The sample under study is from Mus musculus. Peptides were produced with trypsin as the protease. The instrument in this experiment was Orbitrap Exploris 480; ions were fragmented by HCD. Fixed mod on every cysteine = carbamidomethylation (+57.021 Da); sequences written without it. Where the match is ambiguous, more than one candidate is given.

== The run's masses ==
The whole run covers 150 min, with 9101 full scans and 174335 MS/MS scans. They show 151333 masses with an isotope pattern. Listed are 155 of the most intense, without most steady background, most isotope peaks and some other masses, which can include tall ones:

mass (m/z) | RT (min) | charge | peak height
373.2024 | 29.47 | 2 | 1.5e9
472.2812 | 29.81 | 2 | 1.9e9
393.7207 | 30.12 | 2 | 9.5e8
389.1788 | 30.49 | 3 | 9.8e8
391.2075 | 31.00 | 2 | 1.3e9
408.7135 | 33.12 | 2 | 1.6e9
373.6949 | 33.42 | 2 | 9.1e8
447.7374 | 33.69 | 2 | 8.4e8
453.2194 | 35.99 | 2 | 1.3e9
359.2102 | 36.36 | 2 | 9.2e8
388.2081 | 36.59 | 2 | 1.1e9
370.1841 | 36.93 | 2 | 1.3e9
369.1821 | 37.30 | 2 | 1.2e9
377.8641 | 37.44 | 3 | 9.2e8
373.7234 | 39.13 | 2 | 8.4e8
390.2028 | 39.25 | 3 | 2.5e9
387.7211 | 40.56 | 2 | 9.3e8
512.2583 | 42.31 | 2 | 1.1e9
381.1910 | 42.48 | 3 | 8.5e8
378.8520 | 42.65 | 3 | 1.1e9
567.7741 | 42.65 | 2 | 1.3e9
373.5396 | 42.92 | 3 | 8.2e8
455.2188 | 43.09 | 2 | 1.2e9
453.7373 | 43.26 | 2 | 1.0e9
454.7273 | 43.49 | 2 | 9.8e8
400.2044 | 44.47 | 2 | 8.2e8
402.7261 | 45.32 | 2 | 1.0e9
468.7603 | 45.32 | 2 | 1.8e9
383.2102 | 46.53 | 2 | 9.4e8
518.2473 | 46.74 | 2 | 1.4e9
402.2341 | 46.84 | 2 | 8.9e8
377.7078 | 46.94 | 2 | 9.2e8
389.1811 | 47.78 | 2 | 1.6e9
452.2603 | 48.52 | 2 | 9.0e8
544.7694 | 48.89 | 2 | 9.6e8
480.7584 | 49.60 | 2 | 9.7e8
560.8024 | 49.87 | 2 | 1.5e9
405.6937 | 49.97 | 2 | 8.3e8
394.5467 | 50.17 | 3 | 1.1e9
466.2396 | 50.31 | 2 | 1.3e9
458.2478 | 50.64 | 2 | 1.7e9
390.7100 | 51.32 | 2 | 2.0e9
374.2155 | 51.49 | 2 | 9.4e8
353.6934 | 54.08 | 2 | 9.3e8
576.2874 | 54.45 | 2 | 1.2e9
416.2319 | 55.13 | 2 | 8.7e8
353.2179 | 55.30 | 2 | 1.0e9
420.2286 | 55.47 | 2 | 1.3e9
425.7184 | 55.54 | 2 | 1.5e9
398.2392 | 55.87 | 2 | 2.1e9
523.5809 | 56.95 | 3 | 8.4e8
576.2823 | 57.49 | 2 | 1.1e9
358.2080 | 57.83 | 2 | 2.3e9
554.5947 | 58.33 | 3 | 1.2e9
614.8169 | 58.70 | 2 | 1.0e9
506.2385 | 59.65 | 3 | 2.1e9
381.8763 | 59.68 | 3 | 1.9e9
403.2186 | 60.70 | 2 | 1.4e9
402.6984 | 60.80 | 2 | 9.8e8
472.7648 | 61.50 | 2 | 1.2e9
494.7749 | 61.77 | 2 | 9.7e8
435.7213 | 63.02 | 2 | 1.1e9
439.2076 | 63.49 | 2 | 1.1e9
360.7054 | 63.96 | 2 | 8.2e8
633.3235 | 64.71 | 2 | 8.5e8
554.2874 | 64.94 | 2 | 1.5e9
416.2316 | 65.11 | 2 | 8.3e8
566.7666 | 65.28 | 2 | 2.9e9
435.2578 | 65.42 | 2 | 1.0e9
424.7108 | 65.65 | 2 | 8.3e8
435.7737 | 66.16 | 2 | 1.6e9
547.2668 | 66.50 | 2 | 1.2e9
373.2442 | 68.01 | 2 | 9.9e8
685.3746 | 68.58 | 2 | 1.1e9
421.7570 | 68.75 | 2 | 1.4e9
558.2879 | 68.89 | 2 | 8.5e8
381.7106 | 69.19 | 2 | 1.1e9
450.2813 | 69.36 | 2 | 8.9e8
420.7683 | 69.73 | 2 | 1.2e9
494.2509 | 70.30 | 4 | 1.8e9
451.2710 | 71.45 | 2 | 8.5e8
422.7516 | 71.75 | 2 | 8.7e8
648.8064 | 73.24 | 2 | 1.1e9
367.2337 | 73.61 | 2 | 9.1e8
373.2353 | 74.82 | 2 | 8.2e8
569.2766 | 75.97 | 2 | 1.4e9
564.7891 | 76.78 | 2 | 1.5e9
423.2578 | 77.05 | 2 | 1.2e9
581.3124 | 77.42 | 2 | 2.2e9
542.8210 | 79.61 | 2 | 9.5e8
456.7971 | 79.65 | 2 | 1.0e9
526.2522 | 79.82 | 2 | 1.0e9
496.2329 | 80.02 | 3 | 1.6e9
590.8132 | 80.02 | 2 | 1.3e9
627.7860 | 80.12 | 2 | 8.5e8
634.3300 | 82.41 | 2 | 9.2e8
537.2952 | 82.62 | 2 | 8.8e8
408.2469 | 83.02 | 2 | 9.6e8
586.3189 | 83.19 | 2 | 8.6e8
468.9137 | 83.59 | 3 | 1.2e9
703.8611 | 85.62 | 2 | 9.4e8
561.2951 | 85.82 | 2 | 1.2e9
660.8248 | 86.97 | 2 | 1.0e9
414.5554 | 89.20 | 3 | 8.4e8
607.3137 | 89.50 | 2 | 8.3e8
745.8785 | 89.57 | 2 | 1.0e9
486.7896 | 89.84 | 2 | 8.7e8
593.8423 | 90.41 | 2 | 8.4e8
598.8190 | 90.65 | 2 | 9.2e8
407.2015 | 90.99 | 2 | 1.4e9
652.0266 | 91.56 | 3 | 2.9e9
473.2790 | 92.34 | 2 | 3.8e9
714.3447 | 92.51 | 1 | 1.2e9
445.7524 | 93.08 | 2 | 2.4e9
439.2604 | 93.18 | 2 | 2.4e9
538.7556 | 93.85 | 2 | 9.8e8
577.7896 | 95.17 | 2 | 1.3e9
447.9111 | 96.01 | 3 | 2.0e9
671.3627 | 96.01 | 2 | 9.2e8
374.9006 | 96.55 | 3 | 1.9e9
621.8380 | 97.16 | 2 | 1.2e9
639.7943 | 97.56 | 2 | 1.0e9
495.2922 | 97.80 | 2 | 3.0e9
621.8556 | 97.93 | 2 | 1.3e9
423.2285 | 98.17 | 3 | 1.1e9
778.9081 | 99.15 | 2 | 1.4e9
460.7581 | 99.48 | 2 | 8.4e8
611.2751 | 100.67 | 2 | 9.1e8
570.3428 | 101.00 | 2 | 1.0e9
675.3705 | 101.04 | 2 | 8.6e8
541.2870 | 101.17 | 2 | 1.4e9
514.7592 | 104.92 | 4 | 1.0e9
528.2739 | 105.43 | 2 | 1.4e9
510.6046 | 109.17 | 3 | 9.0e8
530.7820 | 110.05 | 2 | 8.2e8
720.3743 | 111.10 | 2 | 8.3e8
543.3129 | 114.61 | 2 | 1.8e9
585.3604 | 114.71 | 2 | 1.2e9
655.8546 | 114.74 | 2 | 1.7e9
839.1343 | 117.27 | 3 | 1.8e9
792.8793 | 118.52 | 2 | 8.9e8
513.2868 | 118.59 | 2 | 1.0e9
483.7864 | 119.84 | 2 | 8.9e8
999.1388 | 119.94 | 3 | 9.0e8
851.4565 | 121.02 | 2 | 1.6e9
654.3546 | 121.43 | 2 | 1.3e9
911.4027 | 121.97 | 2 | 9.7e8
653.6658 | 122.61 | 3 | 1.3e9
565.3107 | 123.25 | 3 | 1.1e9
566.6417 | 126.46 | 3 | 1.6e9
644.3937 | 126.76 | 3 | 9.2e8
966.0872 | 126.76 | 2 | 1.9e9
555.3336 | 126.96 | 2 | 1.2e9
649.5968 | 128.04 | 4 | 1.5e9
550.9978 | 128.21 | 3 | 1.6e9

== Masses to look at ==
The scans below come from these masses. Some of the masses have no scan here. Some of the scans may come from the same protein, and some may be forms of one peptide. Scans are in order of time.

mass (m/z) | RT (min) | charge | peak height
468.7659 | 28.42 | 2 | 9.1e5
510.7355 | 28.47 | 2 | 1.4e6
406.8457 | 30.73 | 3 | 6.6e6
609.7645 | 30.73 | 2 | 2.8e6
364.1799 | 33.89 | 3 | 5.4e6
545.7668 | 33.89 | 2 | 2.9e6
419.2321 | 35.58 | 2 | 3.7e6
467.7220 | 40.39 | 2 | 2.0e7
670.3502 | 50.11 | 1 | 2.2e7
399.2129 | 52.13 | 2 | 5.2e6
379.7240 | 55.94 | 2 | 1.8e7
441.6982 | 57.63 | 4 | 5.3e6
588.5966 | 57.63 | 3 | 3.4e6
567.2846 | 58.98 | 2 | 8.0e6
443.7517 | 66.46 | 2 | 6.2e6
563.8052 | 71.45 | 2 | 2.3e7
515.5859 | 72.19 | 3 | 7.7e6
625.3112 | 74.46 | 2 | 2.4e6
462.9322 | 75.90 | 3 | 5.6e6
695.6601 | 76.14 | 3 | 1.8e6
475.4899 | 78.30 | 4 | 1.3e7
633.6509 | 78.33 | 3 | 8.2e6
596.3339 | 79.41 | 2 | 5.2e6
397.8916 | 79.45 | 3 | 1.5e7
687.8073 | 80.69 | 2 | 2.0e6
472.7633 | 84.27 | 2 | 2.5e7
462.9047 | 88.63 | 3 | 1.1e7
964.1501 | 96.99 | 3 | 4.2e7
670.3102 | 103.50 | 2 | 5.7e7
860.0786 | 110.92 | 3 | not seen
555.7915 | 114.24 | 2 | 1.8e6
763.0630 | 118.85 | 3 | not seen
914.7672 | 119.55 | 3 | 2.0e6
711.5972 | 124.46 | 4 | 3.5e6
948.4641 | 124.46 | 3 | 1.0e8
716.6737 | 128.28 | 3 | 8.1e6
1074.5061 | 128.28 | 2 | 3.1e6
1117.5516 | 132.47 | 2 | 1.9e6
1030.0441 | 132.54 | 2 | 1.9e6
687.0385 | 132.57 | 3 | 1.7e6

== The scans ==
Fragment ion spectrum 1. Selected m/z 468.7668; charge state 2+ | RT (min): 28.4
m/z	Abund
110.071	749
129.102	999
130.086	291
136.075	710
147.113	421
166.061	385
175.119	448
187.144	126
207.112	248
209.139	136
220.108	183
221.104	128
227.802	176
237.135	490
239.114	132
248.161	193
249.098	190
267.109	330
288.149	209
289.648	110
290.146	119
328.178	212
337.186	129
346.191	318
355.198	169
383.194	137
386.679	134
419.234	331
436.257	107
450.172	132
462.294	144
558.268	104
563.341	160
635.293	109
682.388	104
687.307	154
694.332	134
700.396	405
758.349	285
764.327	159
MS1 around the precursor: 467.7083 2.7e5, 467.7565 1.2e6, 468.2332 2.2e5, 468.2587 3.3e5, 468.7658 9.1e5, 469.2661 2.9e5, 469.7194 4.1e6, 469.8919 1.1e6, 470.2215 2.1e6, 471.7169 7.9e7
Best candidate: VHHTTLTK
Estimated confidence: confident
From: CXADR-like membrane protein (Clmp, Q8R373)
Peak identities: 110.071 imm(H) | 129.102 y1-H2O | 130.086 y1-NH3 | 147.113 y1 | 209.139 a2 | 237.135 b2 | 248.161 y2 | 419.234 y7²⁺ | 462.294 y4 | 563.341 y5 | 682.388 y6-H2O | 700.396 y6

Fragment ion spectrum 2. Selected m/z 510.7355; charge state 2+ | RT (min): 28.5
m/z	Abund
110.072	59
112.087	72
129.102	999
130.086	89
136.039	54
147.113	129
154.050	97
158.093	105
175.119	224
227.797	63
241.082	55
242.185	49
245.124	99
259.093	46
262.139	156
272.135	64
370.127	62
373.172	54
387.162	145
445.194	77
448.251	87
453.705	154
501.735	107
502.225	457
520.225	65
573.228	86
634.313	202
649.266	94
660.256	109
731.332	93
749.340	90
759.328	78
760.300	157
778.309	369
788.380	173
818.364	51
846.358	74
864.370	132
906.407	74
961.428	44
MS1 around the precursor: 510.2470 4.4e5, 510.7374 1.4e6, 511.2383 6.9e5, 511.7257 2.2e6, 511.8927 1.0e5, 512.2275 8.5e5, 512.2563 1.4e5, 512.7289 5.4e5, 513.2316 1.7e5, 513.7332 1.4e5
Best candidate: RDDGESVSR
Estimated confidence: probable
From: Processing of 1, ribonuclease P/MRP family, (S. cerevisiae) (Pop1, Q8K205)
Peak identities: 112.087 imm(R-NH3) | 158.093 y1-NH3 | 175.119 y1 | 245.124 y2-NH3 | 272.135 b2 | 373.172 int GESV | 387.162 b3 | 448.251 y4 | 501.735 precursor-H2O²⁺ | 502.225 precursor-NH3²⁺ | 573.228 b5 | 634.313 y6 | 660.256 b6 | 731.332 y7-H2O | 749.340 y7 | 759.328 b7 | 818.364 a8 | 846.358 b8 | 864.370 y8

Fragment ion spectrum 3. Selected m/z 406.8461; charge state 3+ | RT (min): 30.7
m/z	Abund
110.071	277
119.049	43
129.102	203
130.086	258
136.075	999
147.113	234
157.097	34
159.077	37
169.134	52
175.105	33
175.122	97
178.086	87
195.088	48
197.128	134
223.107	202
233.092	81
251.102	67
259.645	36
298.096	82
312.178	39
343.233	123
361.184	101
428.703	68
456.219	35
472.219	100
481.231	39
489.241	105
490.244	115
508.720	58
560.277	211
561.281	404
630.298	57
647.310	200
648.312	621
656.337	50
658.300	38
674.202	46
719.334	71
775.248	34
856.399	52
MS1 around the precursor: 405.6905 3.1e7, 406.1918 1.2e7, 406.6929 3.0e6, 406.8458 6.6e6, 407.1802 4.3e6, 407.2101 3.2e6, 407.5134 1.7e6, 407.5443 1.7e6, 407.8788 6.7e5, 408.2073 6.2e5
Best candidate: TTCHCSEPVK
Estimated confidence: confident
From: Processing of 1, ribonuclease P/MRP family, (S. cerevisiae) (Pop1, Q8K205)
Peak identities: 110.071 imm(H) | 129.102 y1-H2O | 130.086 y1-NH3 | 147.113 y1 | 175.105 a2 | 343.233 y3 | 428.703 y7²⁺ | 508.720 y8²⁺ | 719.334 y6 | 856.399 y7
Likely also present: YSAQGER, charge 2, m/z 405.69; its peaks: 251.102 b2 | 361.184 y3 | 489.241 y4 | 560.277 y5 | 647.310 y6

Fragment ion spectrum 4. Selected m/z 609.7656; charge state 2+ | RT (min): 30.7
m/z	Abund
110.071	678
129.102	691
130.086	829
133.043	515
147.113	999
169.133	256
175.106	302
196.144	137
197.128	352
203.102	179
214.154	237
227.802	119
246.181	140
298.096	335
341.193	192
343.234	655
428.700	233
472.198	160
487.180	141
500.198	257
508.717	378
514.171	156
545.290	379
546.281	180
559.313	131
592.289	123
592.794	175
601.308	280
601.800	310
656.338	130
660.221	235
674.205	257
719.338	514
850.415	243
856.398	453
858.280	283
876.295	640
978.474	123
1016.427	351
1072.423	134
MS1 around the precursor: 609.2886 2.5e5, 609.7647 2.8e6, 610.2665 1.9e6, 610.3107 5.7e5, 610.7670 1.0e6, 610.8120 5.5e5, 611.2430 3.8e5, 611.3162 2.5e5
The same neutral mass as scan 3, at another charge and at about the same time. Shared peaks include scan 3's y1, y3, y6, y7, y7²⁺ and y8²⁺.
Best candidate: TTCHCSEPVK
Estimated confidence: confident
From: Processing of 1, ribonuclease P/MRP family, (S. cerevisiae) (Pop1, Q8K205)
Peak identities: 110.071 imm(H) | 129.102 y1-H2O | 130.086 y1-NH3 | 133.043 imm(C(cam)) | 147.113 y1 | 169.133 int PV-CO | 175.106 a2 | 197.128 int PV | 203.102 b2 | 246.181 y2 | 298.096 int CH | 343.234 y3 | 428.700 y7²⁺ | 487.180 b8²⁺ | 508.717 y8²⁺ | 514.171 int HCSE | 559.313 y5 | 660.221 b5 | 719.338 y6 | 856.398 y7 | 858.280 b7-H2O | 876.295 b7 | 1016.427 y8 | 1072.423 b9

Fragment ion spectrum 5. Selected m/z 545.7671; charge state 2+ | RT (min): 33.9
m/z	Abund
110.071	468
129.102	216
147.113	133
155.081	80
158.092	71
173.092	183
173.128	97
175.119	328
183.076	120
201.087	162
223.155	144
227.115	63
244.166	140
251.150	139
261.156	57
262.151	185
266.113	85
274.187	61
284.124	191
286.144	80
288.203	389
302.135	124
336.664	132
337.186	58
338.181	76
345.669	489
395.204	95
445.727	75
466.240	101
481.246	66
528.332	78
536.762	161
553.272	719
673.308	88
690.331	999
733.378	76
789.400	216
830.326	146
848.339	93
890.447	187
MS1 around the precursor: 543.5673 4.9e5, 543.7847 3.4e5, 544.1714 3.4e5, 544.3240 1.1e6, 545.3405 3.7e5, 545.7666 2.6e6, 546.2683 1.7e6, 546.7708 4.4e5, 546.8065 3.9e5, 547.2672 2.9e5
Best candidate: EATVHSQYR
Estimated confidence: confident
From: Processing of 1, ribonuclease P/MRP family, (S. cerevisiae) (Pop1, Q8K205)
Peak identities: 110.071 imm(H) | 158.092 y1-NH3 | 173.092 a2 | 175.119 y1 | 183.076 b2-H2O | 201.087 b2 | 284.124 b3-H2O | 302.135 b3 | 336.664 y5-H2O²⁺ | 338.181 y2 | 345.669 y5²⁺ | 395.204 y6²⁺ | 445.727 y7²⁺ | 466.240 y3 | 481.246 y8²⁺ | 536.762 precursor-H2O²⁺ | 553.272 y4 | 673.308 y5-NH3 | 690.331 y5 | 789.400 y6 | 890.447 y7

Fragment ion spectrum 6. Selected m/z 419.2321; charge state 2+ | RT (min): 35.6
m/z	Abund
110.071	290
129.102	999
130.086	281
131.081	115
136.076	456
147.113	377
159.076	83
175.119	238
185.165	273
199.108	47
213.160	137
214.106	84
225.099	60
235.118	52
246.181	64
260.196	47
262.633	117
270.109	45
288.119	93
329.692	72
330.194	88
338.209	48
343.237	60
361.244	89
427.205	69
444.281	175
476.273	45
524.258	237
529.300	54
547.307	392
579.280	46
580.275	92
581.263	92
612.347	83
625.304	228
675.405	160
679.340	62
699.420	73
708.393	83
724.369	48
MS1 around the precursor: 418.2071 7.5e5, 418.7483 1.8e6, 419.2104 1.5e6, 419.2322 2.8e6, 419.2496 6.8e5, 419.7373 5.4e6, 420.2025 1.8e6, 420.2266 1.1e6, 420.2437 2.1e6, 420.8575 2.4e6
Best candidate: LVTPHDR
Estimated confidence: confident
From: SHC-transforming protein 1 (Shc1, P98083)
Peak identities: 110.071 imm(H) | 175.119 y1 | 185.165 a2 | 213.160 b2 | 262.633 y4²⁺ | 427.205 y3 | 524.258 y4 | 625.304 y5 | 724.369 y6

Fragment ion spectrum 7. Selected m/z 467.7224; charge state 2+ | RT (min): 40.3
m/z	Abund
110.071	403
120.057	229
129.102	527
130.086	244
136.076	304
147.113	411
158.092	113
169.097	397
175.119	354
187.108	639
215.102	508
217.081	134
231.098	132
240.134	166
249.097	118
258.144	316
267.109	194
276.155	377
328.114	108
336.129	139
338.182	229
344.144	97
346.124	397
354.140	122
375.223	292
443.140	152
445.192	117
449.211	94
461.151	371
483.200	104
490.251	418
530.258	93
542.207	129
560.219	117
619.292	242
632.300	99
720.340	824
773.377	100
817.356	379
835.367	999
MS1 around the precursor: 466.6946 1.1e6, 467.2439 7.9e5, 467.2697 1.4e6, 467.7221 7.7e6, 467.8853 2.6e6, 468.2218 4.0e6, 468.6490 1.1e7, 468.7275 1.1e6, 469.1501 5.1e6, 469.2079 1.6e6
Best candidate: VDTEDVEK
Estimated confidence: confident
From: SUMO-activating enzyme subunit 1 (Sae1, Q9R1T2)
Peak identities: 129.102 y1-H2O | 130.086 y1-NH3 | 147.113 y1 | 187.108 a2 | 215.102 b2 | 217.081 int DT | 231.098 int TE | 258.144 y2-H2O | 276.155 y2 | 328.114 int DTE-H2O | 344.144 int EDV | 346.124 int DTE | 375.223 y3 | 445.192 b4 | 461.151 int DTED | 490.251 y4 | 542.207 b5-H2O | 560.219 b5 | 619.292 y5 | 720.340 y6 | 817.356 y7-H2O | 835.367 y7

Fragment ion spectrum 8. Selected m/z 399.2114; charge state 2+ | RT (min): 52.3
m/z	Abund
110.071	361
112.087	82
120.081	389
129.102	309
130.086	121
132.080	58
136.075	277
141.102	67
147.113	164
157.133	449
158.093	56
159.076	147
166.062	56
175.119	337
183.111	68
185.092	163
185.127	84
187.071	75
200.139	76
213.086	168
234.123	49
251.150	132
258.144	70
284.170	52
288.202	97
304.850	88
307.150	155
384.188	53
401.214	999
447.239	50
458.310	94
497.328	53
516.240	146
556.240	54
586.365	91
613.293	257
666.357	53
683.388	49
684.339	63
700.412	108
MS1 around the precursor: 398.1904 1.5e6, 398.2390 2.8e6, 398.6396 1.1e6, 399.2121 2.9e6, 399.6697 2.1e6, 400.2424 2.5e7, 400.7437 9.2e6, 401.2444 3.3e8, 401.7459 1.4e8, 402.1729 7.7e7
Best candidate: ALPDPER
Estimated confidence: probable
From: Processing of 1, ribonuclease P/MRP family, (S. cerevisiae) (Pop1, Q8K205)
Peak identities: 112.087 imm(R-NH3) | 157.133 a2 | 158.093 y1-NH3 | 175.119 y1 | 185.092 int PD-CO | 185.127 b2 | 213.086 int PD | 307.150 y5²⁺ | 384.188 y3-NH3 | 401.214 y3 | 516.240 y4 | 613.293 y5

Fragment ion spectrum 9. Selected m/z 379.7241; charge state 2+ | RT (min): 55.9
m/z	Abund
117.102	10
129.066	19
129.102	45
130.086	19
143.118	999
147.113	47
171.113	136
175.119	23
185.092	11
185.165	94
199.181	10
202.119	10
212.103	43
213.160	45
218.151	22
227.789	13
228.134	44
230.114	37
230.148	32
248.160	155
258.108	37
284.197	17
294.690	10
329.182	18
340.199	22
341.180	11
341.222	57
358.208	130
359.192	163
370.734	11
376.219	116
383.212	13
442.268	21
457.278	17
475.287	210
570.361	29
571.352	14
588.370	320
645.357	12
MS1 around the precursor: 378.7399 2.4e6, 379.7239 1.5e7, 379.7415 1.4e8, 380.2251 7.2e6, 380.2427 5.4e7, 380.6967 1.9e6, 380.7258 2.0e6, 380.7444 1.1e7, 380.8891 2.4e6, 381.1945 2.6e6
Best candidate: GLGAEIAK
Estimated confidence: unlikely
Alternative assignments: VALQEAK (unlikely)
Another sequence also explains some of the peaks.
From: SUMO-activating enzyme subunit 1 (Sae1, Q9R1T2), if the peptide is right
Peak identities for the leading candidate: 129.066 int GA | 129.102 y1-H2O | 130.086 y1-NH3 | 143.118 a2 | 147.113 y1 | 171.113 b2 | 218.151 y2 | 228.134 b3 | 258.108 int GAE | 442.268 y4-H2O

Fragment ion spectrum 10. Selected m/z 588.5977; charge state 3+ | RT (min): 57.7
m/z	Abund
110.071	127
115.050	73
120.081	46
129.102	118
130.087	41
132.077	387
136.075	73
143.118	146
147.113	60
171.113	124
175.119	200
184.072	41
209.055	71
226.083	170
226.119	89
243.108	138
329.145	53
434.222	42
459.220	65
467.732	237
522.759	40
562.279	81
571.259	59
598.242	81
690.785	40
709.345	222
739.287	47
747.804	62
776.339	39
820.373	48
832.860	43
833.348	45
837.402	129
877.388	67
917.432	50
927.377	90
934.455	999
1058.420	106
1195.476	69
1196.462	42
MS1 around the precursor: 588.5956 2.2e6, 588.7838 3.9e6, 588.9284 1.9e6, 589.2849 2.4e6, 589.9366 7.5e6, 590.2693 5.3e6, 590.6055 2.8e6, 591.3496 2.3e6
Best candidate: VAVNGQHMCEYYHR
Estimated confidence: confident
From: Galectin-9 (Lgals9, O08573)
Peak identities: 110.071 imm(H) | 136.075 imm(Y) | 143.118 a2 | 171.113 b2 | 175.119 y1 | 598.242 y8²⁺ | 690.785 y10²⁺ | 739.287 y11-NH3²⁺ | 747.804 y11²⁺ | 820.373 b8-NH3 | 832.860 y13²⁺ | 837.402 b8 | 927.377 y6 | 1058.420 y7 | 1195.476 y8

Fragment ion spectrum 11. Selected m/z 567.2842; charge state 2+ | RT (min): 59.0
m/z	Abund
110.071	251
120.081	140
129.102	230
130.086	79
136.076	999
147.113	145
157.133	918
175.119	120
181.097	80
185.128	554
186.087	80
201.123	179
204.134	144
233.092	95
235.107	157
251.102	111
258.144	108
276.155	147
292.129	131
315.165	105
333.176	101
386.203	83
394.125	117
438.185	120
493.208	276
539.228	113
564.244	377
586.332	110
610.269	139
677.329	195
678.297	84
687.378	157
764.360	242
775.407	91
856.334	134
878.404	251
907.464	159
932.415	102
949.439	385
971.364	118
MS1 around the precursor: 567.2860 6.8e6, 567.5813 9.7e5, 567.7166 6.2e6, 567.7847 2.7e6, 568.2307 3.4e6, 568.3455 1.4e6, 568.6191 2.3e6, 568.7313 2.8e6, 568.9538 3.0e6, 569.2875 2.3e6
Best candidate: unassigned
A peptide near this m/z would explain some peaks: YDDMATCMK, charge 2, m/z 567.72; its peaks: 147.113 y1 | 394.125 b3 | 438.185 y3 | 539.228 y4 | 610.269 y5 | 856.334 y7 | 971.364 y8

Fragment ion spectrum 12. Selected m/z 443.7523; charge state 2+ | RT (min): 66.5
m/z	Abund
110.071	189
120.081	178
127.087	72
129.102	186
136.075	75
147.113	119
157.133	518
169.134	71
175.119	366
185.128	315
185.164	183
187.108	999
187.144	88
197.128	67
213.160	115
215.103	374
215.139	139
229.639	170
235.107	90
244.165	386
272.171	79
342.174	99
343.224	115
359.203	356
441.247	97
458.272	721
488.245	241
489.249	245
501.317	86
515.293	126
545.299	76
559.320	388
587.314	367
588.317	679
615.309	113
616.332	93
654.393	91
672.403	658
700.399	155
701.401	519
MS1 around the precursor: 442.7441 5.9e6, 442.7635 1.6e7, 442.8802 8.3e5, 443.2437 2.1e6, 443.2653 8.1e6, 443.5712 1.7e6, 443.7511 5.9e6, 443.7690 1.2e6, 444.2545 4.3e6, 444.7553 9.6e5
Best candidate: DVLTPVSR
Estimated confidence: confident
From: Alpha-ketoglutarate-dependent dioxygenase FTO (Fto, Q8BGW1)
Peak identities: 175.119 y1 | 187.108 a2 | 215.103 b2 | 229.639 y4²⁺ | 441.247 y4-NH3 | 458.272 y4 | 559.320 y5 | 654.393 y6-H2O | 672.403 y6

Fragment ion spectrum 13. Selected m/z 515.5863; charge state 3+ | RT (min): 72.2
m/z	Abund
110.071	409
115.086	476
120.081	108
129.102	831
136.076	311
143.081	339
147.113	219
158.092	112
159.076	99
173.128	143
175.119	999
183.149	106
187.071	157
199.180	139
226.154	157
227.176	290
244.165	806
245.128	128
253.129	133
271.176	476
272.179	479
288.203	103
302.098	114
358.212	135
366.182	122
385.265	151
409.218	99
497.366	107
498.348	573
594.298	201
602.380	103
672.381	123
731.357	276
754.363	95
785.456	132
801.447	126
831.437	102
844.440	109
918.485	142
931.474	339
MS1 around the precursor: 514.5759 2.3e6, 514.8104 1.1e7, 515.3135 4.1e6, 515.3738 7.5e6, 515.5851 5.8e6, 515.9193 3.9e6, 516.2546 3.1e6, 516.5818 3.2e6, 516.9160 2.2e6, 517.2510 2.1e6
Best candidate: AAADADVSLHNFSAR
Estimated confidence: probable
From: Proteasome assembly chaperone 4 (Psmg4, P0C7N9)
Peak identities: 110.071 imm(H) | 115.086 a2 | 120.081 imm(F) | 143.081 b2 | 158.092 y1-NH3 | 175.119 y1 | 302.098 int DAD | 366.182 y6²⁺ | 594.298 y5 | 731.357 y6 | 844.440 y7 | 931.474 y8

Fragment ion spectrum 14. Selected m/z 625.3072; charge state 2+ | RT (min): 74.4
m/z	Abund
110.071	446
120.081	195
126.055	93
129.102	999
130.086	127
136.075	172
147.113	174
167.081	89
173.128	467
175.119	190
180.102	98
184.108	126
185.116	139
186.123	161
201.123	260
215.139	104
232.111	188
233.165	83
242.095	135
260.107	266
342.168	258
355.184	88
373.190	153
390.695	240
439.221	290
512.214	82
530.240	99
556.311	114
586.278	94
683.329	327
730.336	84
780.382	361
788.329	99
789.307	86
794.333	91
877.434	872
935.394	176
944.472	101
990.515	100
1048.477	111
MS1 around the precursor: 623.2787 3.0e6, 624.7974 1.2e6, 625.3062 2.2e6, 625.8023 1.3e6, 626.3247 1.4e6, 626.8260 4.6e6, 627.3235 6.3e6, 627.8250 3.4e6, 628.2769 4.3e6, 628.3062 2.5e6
Best candidate: QMLPPPPCPGR
Estimated confidence: probable
From: SHC-transforming protein 1 (Shc1, P98083)
Peak identities: 175.119 y1 | 232.111 a2 | 242.095 b2-H2O | 260.107 b2 | 342.168 y6²⁺ | 355.184 b3-H2O | 373.190 b3 | 390.695 y7²⁺ | 439.221 y8²⁺ | 586.278 y5 | 683.329 y6 | 780.382 y7 | 877.434 y8 | 990.515 y9
Likely also present: SIIFEEHMDK, charge 2, m/z 624.80; its peaks: 147.113 y1 | 201.123 b2 | 530.240 y4 | 788.329 y6 | 935.394 y7 | 1048.477 y8

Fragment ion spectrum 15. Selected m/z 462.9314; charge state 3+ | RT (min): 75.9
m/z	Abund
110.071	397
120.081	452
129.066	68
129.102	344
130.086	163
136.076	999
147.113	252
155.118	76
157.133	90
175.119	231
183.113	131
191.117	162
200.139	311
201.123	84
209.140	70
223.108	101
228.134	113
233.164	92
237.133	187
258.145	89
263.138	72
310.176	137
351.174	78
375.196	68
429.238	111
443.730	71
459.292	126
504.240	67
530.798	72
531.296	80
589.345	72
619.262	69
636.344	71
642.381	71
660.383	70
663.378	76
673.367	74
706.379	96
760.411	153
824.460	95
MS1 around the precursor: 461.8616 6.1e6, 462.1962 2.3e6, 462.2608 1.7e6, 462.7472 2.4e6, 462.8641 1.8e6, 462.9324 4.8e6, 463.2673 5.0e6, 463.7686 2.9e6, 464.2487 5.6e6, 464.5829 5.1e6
Best candidate: NLVHVAHDLIQK
Estimated confidence: probable
From: Protein FAM118B (Fam118b, Q8C569)
Peak identities: 110.071 imm(H) | 129.102 y1-H2O | 130.086 y1-NH3 | 147.113 y1 | 200.139 a2 | 228.134 b2 | 258.145 y2-NH3 | 310.176 b3-NH3 | 443.730 b8²⁺ | 530.798 y9²⁺ | 531.296 y9²⁺ iso1 | 824.460 y7

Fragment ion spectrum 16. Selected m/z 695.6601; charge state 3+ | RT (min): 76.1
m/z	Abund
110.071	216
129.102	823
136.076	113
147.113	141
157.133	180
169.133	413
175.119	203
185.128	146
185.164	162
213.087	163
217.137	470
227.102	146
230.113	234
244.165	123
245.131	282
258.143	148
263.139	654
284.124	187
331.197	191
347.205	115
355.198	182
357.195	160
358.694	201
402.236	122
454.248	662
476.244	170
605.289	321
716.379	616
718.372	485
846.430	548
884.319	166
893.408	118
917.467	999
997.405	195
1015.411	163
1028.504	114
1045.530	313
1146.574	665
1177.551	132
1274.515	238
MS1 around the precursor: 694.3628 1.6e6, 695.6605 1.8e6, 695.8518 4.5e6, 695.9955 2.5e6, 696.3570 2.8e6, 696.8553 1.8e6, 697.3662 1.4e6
Best candidate: EETACHSSLPEKPPMKPF
Estimated confidence: possible
Alternative assignments: IADPDAVKPDDWDEDAPSK selected as M+1 (unlikely)
Another sequence also explains some of the peaks.
From: Immunoglobulin-binding protein 1 (Igbp1, Q61249), if the peptide is right
Peak identities for the leading candidate: 110.071 imm(H) | 263.139 y2 | 358.694 y6²⁺ | 716.379 y6 | 884.319 b8-H2O | 997.405 b9-H2O | 1015.411 b9

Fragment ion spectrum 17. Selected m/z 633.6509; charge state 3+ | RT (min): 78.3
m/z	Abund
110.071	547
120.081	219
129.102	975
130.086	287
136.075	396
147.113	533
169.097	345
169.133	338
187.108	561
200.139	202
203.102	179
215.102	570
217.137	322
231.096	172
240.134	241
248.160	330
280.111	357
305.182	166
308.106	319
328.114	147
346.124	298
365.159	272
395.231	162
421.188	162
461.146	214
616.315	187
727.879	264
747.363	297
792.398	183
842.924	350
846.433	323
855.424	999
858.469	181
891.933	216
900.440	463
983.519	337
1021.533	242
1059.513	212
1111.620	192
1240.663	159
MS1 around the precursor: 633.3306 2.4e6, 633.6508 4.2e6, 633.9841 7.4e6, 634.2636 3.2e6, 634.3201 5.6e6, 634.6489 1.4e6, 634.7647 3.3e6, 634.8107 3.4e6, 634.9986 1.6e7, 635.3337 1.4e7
Compared with scan 7, this peptide measures about 964.50 Da heavier. The peaks in common include that scan's b2 and y1. Shifted by that mass: that scan's y2 to 1240.663 (y10 here).
Best candidate: VDTEDVEKKPESFFTK
Estimated confidence: confident
From: SUMO-activating enzyme subunit 1 (Sae1, Q9R1T2)
Peak identities: 120.081 imm(F) | 129.102 y1-H2O | 130.086 y1-NH3 | 147.113 y1 | 187.108 a2 | 203.102 int TE-CO | 215.102 b2 | 231.096 int TE | 248.160 y2 | 328.114 int DTE-H2O | 346.124 int DTE | 395.231 y3 | 727.879 y12²⁺ | 792.398 y13²⁺ | 842.924 y14²⁺ | 855.424 y7 | 891.933 y15-NH3²⁺ | 900.440 y15²⁺ | 983.519 y8 | 1111.620 y9 | 1240.663 y10

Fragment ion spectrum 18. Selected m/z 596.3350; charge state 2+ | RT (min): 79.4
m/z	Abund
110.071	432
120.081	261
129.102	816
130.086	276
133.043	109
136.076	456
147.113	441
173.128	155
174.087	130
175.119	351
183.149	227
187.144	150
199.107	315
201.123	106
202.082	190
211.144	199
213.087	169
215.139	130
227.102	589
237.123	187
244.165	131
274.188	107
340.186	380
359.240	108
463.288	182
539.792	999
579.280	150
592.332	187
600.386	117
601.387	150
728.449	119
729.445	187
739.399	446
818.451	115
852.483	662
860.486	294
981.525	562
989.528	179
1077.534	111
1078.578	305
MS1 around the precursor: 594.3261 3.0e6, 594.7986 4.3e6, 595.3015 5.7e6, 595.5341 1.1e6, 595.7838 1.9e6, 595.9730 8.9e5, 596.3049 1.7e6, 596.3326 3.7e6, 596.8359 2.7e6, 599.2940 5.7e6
Best candidate: LPELFETSKK
Estimated confidence: confident
From: Immunoglobulin-binding protein 1 (Igbp1, Q61249)
Peak identities: 120.081 imm(F) | 129.102 y1-H2O | 130.086 y1-NH3 | 147.113 y1 | 183.149 a2 | 199.107 int PE-CO | 211.144 b2 | 227.102 int PE | 340.186 b3 | 463.288 y4 | 539.792 y9²⁺ | 592.332 y5 | 739.399 y6 | 852.483 y7 | 981.525 y8 | 1078.578 y9

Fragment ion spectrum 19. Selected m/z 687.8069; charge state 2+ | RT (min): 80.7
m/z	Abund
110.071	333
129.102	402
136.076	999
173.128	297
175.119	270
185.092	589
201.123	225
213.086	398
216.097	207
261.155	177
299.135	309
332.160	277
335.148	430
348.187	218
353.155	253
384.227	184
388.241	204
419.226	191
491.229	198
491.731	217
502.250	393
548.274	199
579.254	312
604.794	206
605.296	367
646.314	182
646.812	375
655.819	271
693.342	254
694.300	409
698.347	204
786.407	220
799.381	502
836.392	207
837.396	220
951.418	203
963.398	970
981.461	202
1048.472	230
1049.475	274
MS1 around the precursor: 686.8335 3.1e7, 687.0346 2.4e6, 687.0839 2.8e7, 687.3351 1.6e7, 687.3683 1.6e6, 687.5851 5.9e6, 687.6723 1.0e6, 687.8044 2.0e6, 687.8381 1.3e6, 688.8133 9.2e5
Best candidate: SPNIPGDFPDCR
Estimated confidence: confident
From: Processing of 1, ribonuclease P/MRP family, (S. cerevisiae) (Pop1, Q8K205)
Peak identities: 175.119 y1 | 185.092 b2 | 299.135 b3 | 335.148 y2 | 694.300 y5 | 963.398 y8
Likely also present: TNHIGHTGYLNTVTVSPDGSLCASGGK, charge 4, m/z 686.58; its peaks: 216.097 b2 | 261.155 y3 | 348.187 y4 | 353.155 b3 | 419.226 y5 | 579.254 y6 | 836.392 y9 | 951.418 y10 | 1048.472 y11

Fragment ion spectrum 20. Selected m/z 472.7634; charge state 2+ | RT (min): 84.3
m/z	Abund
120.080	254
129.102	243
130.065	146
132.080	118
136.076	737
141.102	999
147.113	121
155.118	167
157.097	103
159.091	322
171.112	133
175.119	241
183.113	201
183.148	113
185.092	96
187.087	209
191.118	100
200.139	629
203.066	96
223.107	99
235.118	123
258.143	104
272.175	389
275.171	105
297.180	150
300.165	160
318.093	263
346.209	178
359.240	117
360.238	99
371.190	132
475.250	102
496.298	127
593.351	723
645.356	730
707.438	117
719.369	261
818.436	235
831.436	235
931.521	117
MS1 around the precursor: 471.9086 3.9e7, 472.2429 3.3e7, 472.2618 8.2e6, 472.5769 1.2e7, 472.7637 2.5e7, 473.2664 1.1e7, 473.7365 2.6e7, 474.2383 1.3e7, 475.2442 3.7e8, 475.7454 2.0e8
Best candidate: LWGLEAQK
Estimated confidence: confident
From: SUMO-activating enzyme subunit 1 (Sae1, Q9R1T2)
Peak identities: 129.102 y1-H2O | 147.113 y1 | 159.091 imm(W) | 258.143 y2-NH3 | 272.175 a2 | 275.171 y2 | 346.209 y3 | 371.190 int GLEA | 475.250 y4 | 645.356 y6 | 831.436 y7
Likely also present: IWSPLVTEEGKR, charge 3, m/z 472.26; its peaks: 175.119 y1 | 360.238 y3 | 719.369 y6 | 818.436 y7 | 931.521 y8

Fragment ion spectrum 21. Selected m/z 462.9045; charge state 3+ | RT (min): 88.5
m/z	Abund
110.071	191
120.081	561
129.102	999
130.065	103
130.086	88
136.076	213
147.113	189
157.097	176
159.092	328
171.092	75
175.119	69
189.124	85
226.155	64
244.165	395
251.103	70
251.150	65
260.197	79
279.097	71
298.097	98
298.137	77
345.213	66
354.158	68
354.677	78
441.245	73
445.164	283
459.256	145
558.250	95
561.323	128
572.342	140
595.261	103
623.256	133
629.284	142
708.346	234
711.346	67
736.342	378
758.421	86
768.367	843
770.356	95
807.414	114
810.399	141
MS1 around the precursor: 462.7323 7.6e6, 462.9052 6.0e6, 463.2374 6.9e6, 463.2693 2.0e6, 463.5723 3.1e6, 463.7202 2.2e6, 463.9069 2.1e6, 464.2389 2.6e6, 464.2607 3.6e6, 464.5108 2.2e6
Best candidate: no confident match

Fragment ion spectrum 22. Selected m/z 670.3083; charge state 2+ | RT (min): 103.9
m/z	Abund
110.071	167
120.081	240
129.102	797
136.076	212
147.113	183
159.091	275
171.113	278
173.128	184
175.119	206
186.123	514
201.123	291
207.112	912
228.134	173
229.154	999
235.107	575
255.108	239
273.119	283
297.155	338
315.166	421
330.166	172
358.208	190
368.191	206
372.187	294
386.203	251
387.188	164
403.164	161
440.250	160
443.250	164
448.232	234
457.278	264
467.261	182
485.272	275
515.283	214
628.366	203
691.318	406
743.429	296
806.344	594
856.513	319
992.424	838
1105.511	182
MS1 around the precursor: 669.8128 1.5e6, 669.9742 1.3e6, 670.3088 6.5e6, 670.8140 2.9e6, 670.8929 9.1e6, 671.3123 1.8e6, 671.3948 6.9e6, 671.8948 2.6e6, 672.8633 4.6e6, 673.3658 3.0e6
Best candidate: SFIWDQDICR
Estimated confidence: confident
From: Processing of 1, ribonuclease P/MRP family, (S. cerevisiae) (Pop1, Q8K205)
Peak identities: 120.081 imm(F) | 159.091 imm(W) | 175.119 y1 | 207.112 a2 | 235.107 b2 | 448.232 y3 | 691.318 y5 | 806.344 y6 | 992.424 y7 | 1105.511 y8

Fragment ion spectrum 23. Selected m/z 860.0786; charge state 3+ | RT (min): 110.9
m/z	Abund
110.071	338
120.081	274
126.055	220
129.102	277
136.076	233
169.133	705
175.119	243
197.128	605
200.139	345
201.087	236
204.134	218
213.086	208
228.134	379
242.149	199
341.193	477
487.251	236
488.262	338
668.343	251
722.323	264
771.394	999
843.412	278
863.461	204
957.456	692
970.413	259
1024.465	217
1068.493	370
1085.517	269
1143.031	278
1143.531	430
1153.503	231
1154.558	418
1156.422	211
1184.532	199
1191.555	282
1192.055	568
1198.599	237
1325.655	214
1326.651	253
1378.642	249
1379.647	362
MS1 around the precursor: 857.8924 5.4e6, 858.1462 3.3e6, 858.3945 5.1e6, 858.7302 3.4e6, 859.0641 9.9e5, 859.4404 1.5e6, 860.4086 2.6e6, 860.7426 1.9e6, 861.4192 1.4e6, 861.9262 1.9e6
Best candidate: VPPPPQSMSMAEQLQGEPWFHGK
Estimated confidence: probable
From: SHC-transforming protein 1 (Shc1, P98083)
Peak identities: 110.071 imm(H) | 120.081 imm(F) | 129.102 y1-H2O | 169.133 a2 | 197.128 b2 | 201.087 int AE | 204.134 y2 | 242.149 int QL | 341.193 y3 | 488.262 y4 | 771.394 y6 | 957.456 y8 | 1068.493 y9-NH3 | 1085.517 y9 | 1143.031 y20²⁺ | 1143.531 y20²⁺ iso1 | 1191.555 y21²⁺ | 1192.055 y21²⁺ iso1 | 1198.599 y10 | 1326.651 y11

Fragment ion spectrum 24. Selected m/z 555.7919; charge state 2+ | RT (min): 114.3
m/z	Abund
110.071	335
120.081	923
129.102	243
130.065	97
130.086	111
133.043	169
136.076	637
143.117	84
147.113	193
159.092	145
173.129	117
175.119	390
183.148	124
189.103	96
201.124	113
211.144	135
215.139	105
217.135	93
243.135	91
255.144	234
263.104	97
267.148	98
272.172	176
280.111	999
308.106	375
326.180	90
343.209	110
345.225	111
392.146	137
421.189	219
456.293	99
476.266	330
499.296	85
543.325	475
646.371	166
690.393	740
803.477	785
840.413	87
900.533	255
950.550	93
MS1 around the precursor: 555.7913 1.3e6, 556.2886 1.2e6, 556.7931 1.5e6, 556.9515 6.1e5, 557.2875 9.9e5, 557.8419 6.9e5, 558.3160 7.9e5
Best candidate: CFLFSIAPR
Estimated confidence: confident
From: MTOR-associated protein MEAK7 (Meak7, Q8K0P3)
Peak identities: 120.081 imm(F) | 133.043 a1 | 173.129 int SI-CO | 175.119 y1 | 201.124 int SI | 255.144 y2-NH3 | 272.172 y2 | 280.111 a2 | 308.106 b2 | 326.180 y3-NH3 | 343.209 y3 | 421.189 b3 | 456.293 y4 | 543.325 y5 | 690.393 y6 | 803.477 y7 | 950.550 y8
Likely also present: FDEILEASDGIMVAR, charge 3, m/z 555.94; its peaks: 263.104 b2 | 345.225 y3 | 392.146 b3 | 476.266 y4 | 646.371 y6

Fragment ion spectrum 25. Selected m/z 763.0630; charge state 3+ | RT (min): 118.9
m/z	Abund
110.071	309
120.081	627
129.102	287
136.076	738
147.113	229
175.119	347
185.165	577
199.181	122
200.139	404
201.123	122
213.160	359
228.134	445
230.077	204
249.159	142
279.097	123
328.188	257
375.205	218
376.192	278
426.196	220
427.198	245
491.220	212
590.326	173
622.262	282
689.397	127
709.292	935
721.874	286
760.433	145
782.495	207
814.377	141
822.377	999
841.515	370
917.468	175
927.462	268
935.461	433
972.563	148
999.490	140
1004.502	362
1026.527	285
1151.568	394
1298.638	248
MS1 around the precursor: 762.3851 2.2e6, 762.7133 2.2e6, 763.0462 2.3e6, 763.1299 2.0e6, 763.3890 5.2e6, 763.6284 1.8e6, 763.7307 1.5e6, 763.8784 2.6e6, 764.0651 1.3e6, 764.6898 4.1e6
Best candidate: VDLVPGYTPPCSGALAVSAISGR
Estimated confidence: probable
From: Putative GTP-binding protein 6 (Gtpbp6, Q3U6U5)
Peak identities: 136.076 imm(Y) | 175.119 y1 | 328.188 b3 | 590.326 y6 | 689.397 y7 | 721.874 y15²⁺ | 760.433 y8

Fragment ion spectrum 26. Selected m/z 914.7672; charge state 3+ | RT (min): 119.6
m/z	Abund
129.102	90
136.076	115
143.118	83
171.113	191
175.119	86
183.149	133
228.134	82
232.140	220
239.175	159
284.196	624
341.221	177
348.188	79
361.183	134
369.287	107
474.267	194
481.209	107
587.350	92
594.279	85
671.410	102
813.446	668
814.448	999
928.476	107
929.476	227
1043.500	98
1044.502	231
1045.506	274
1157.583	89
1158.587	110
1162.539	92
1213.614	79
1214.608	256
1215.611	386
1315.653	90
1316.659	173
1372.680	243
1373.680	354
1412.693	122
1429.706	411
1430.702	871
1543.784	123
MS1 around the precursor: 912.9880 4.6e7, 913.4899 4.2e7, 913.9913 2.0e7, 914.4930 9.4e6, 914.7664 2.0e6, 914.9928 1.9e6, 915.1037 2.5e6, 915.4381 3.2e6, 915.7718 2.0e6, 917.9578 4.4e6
Best candidate: YVW(+31.99)LVYEQEQPLSCDEPILSNK
Estimated confidence: possible
From: Phosphatidylethanolamine-binding protein 1 (Pebp1, P70296), if the peptide is right
Peak identities: 129.102 y1-H2O | 136.076 imm(Y) | 348.188 y3 | 481.209 b3 | 671.410 y6 | 1162.539 y10 | 1372.680 y12 | 1373.680 y12 iso1

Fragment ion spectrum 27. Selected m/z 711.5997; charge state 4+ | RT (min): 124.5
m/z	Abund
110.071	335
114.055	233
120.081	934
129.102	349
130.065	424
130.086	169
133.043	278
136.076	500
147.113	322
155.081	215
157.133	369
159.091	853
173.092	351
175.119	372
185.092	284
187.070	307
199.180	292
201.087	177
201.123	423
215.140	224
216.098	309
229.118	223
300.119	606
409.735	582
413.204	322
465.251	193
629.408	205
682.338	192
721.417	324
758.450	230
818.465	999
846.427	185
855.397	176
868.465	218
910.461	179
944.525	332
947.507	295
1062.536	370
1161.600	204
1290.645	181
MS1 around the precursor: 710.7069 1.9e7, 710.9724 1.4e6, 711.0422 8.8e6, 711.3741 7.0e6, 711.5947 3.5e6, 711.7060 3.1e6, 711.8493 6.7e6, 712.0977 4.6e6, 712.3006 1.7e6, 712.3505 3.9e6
Best candidate: (+42.01)-AADISQWAGPLCLQEVDEPPQHALR
Estimated confidence: confident
From: Phosphatidylethanolamine-binding protein 1 (Pebp1, P70296)
Peak identities: 110.071 imm(H) | 114.055 b1 | 133.043 imm(C(cam)) | 155.081 int GP | 159.091 imm(W) | 175.119 y1 | 185.092 b2 | 187.070 int AD | 201.123 int IS | 216.098 int SQ | 229.118 int DI | 300.119 b3 | 409.735 y7²⁺ | 413.204 b4 | 465.251 y8-H2O²⁺ | 721.417 y6 | 818.465 y7 | 947.507 y8 | 1062.536 y9 | 1161.600 y10 | 1290.645 y11

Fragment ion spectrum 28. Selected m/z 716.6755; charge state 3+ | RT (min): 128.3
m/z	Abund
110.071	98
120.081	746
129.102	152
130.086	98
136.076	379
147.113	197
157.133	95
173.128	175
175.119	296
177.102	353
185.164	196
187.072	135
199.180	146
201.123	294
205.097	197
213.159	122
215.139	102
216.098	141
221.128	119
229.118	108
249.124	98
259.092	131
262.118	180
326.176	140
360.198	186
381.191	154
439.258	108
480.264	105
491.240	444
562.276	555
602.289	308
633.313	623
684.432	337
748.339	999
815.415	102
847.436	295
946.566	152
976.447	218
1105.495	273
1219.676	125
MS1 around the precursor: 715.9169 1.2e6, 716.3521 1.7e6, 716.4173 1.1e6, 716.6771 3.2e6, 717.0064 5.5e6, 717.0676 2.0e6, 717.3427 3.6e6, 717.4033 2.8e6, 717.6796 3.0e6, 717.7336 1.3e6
Best candidate: GFGFVTYATVEEVDAAMNAR
Estimated confidence: confident
From: Heterogeneous nuclear ribonucleoprotein A1 (Hnrnpa1, P49312)
Peak identities: 120.081 imm(F) | 136.076 imm(Y) | 173.128 int VT-CO | 175.119 y1 | 177.102 a2 | 187.072 int DA | 201.123 int VT | 205.097 b2 | 229.118 int VE | 259.092 int EE | 262.118 b3 | 360.198 y3 | 491.240 y4 | 562.276 y5 | 633.313 y6 | 748.339 y7 | 976.447 y9 | 1105.495 y10

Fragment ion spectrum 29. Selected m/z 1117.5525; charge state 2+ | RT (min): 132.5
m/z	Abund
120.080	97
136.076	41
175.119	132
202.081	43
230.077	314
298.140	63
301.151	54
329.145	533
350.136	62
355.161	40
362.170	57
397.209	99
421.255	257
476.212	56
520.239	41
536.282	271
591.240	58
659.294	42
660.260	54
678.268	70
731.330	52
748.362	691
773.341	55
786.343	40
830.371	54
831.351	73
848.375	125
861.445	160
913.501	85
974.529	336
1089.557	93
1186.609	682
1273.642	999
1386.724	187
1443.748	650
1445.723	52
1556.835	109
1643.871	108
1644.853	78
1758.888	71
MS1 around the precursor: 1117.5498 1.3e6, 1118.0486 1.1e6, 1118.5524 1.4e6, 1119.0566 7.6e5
Best candidate: NDVFDSLGISPDLLPDDFVR
Estimated confidence: confident
From: SUMO-activating enzyme subunit 1 (Sae1, Q9R1T2)
Peak identities: 120.080 imm(F) | 175.119 y1 | 202.081 a2 | 230.077 b2 | 301.151 a3 | 329.145 b3 | 350.136 int FDS | 362.170 int DVF | 421.255 y3 | 476.212 b4 | 536.282 y4 | 591.240 b5 | 660.260 b6-H2O | 678.268 b6 | 731.330 y6-NH3 | 748.362 y6 | 773.341 b7-H2O | 830.371 b8-H2O | 831.351 b8-NH3 | 848.375 b8 | 861.445 y7 | 974.529 y8 | 1089.557 y9 | 1186.609 y10 | 1273.642 y11 | 1386.724 y12 | 1443.748 y13 | 1556.835 y14 | 1643.871 y15 | 1758.888 y16

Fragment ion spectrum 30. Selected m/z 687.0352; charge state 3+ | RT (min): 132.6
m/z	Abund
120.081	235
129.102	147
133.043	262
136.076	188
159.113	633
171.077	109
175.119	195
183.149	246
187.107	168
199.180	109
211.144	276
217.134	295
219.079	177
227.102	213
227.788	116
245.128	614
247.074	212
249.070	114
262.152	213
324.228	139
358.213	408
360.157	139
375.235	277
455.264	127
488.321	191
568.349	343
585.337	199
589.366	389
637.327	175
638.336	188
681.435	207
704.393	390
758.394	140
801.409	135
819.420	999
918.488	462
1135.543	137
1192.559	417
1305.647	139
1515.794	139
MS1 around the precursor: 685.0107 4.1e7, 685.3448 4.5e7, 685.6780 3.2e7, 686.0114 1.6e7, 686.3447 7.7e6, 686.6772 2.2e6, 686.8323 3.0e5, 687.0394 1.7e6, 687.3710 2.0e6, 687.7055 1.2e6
Best candidate: SVPFLPLLGGCVDDTILSR
Estimated confidence: confident
From: Large ribosomal subunit protein uL10m (Mrpl10, Q3TBW2)
Peak identities: 120.081 imm(F) | 133.043 imm(C(cam)) | 159.113 a2 | 175.119 y1 | 183.149 int LP-CO | 187.107 b2 | 211.144 int LP | 217.134 int PF-CO | 245.128 int PF | 262.152 y2 | 324.228 int LPL | 358.213 int PFL | 375.235 y3 | 455.264 int PFLP | 488.321 y4 | 568.349 int PFLPL | 589.366 y5 | 681.435 int PFLPLL | 704.393 y6 | 758.394 y14²⁺ | 801.409 y7-H2O | 819.420 y7 | 918.488 y8 | 1135.543 y10 | 1192.559 y11 | 1305.647 y12 | 1515.794 y14

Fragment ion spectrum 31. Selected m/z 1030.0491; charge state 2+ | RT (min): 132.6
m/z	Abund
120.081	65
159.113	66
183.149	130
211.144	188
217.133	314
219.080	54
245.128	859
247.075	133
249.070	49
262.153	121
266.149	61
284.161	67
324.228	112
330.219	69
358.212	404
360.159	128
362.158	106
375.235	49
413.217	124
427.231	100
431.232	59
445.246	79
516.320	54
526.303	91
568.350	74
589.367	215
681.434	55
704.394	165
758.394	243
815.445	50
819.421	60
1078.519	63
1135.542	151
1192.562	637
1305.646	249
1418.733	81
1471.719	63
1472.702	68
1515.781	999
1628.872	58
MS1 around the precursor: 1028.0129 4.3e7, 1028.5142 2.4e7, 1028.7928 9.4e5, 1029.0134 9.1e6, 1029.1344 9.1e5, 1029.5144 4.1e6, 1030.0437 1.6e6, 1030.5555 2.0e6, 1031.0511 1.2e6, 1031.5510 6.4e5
The same neutral mass as scan 30, in a different charge state and at about the same time. The peaks in common include scan 30's y5, y6, y7, y10, y11, y12, y14 and y14²⁺.
Best candidate: SVPFLPLLGGCVDDTILSR
Estimated confidence: confident
From: Large ribosomal subunit protein uL10m (Mrpl10, Q3TBW2)
Peak identities: 120.081 imm(F) | 159.113 a2 | 183.149 int LP-CO | 211.144 int LP | 217.133 int PF-CO | 245.128 int PF | 262.153 y2 | 266.149 b3-H2O | 284.161 b3 | 324.228 int LPL | 358.212 y3-NH3 | 375.235 y3 | 413.217 b4-H2O | 431.232 b4 | 526.303 b5-H2O | 568.350 int PFLPL | 589.367 y5 | 681.434 int PFLPLL | 704.394 y6 | 758.394 y14²⁺ | 819.421 y7 | 1078.519 y9 | 1135.542 y10 | 1192.562 y11 | 1305.646 y12 | 1418.733 y13 | 1515.781 y14 | 1628.872 y15

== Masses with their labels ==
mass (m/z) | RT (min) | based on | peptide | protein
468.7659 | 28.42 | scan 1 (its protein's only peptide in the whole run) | VHHTTLTK | Clmp (rests on one peptide)
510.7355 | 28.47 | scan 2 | RDDGESVSR | Pop1
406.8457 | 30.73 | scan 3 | TTCHCSEPVK | Pop1
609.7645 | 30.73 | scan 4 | TTCHCSEPVK | Pop1
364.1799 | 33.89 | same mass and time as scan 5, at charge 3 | EATVHSQYR | Pop1
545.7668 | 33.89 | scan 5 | EATVHSQYR | Pop1
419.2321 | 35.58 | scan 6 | LVTPHDR | Shc1
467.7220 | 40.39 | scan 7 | VDTEDVEK | Sae1
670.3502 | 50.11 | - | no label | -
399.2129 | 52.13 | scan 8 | ALPDPER | Pop1
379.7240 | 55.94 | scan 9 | GLGAEIAK (only a guess) | Sae1, if the peptide is right
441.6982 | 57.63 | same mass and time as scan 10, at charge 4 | VAVNGQHMCEYYHR | Lgals9
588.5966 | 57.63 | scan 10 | VAVNGQHMCEYYHR | Lgals9
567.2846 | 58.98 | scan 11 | no label | -
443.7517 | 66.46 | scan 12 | DVLTPVSR | Fto
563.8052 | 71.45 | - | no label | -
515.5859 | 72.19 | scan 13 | AAADADVSLHNFSAR | Psmg4
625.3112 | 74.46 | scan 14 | QMLPPPPCPGR | Shc1
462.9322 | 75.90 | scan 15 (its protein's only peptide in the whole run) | NLVHVAHDLIQK | Fam118b (rests on one peptide)
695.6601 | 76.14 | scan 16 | EETACHSSLPEKPPMKPF (uncertain) | Igbp1, if the peptide is right
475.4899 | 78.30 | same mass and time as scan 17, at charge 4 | VDTEDVEKKPESFFTK | Sae1
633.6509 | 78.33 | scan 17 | VDTEDVEKKPESFFTK | Sae1
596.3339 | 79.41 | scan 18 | LPELFETSKK | Igbp1
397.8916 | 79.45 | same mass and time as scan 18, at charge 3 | LPELFETSKK | Igbp1
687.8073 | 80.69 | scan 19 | SPNIPGDFPDCR | Pop1
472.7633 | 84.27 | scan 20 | LWGLEAQK | Sae1
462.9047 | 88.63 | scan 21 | no label | -
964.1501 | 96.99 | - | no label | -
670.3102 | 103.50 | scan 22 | SFIWDQDICR | Pop1
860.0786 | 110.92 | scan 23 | VPPPPQSMSMAEQLQGEPWFHGK | Shc1
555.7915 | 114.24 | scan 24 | CFLFSIAPR | Meak7
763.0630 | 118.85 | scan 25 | VDLVPGYTPPCSGALAVSAISGR | Gtpbp6
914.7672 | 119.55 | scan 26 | YVW(+31.99)LVYEQEQPLSCDEPILSNK (only a guess) | Pebp1, if the peptide is right
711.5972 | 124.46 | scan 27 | (+42.01)-AADISQWAGPLCLQEVDEPPQHALR | Pebp1
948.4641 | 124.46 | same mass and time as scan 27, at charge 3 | (+42.01)-AADISQWAGPLCLQEVDEPPQHALR | Pebp1
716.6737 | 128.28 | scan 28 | GFGFVTYATVEEVDAAMNAR | Hnrnpa1
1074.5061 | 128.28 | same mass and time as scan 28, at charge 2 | GFGFVTYATVEEVDAAMNAR | Hnrnpa1
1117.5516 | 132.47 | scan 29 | NDVFDSLGISPDLLPDDFVR | Sae1
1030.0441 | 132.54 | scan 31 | SVPFLPLLGGCVDDTILSR | Mrpl10
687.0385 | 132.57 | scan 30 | SVPFLPLLGGCVDDTILSR | Mrpl10

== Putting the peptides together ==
- Scans 2, 3, 4, 5, 8, 19 and 22: 6 peptides of Processing of 1, ribonuclease P/MRP family, (S. cerevisiae) (Pop1, Q8K205). These scans cover residues 345-354, 387-395, 523-529, 581-590, 676-684 and 686-697 of its 1045 residues.
- Scans 6, 14 and 23: 3 peptides of SHC-transforming protein 1 (Shc1, P98083). These scans cover residues 322-328, 405-415 and 466-488 of its 579 residues.
- Scans 7, 17, 20 and 29: 4 peptides of SUMO-activating enzyme subunit 1 (Sae1, Q9R1T2). These scans cover residues 29-36, 114-129 and 278-297 of its 350 residues. Scan 9 may belong here too.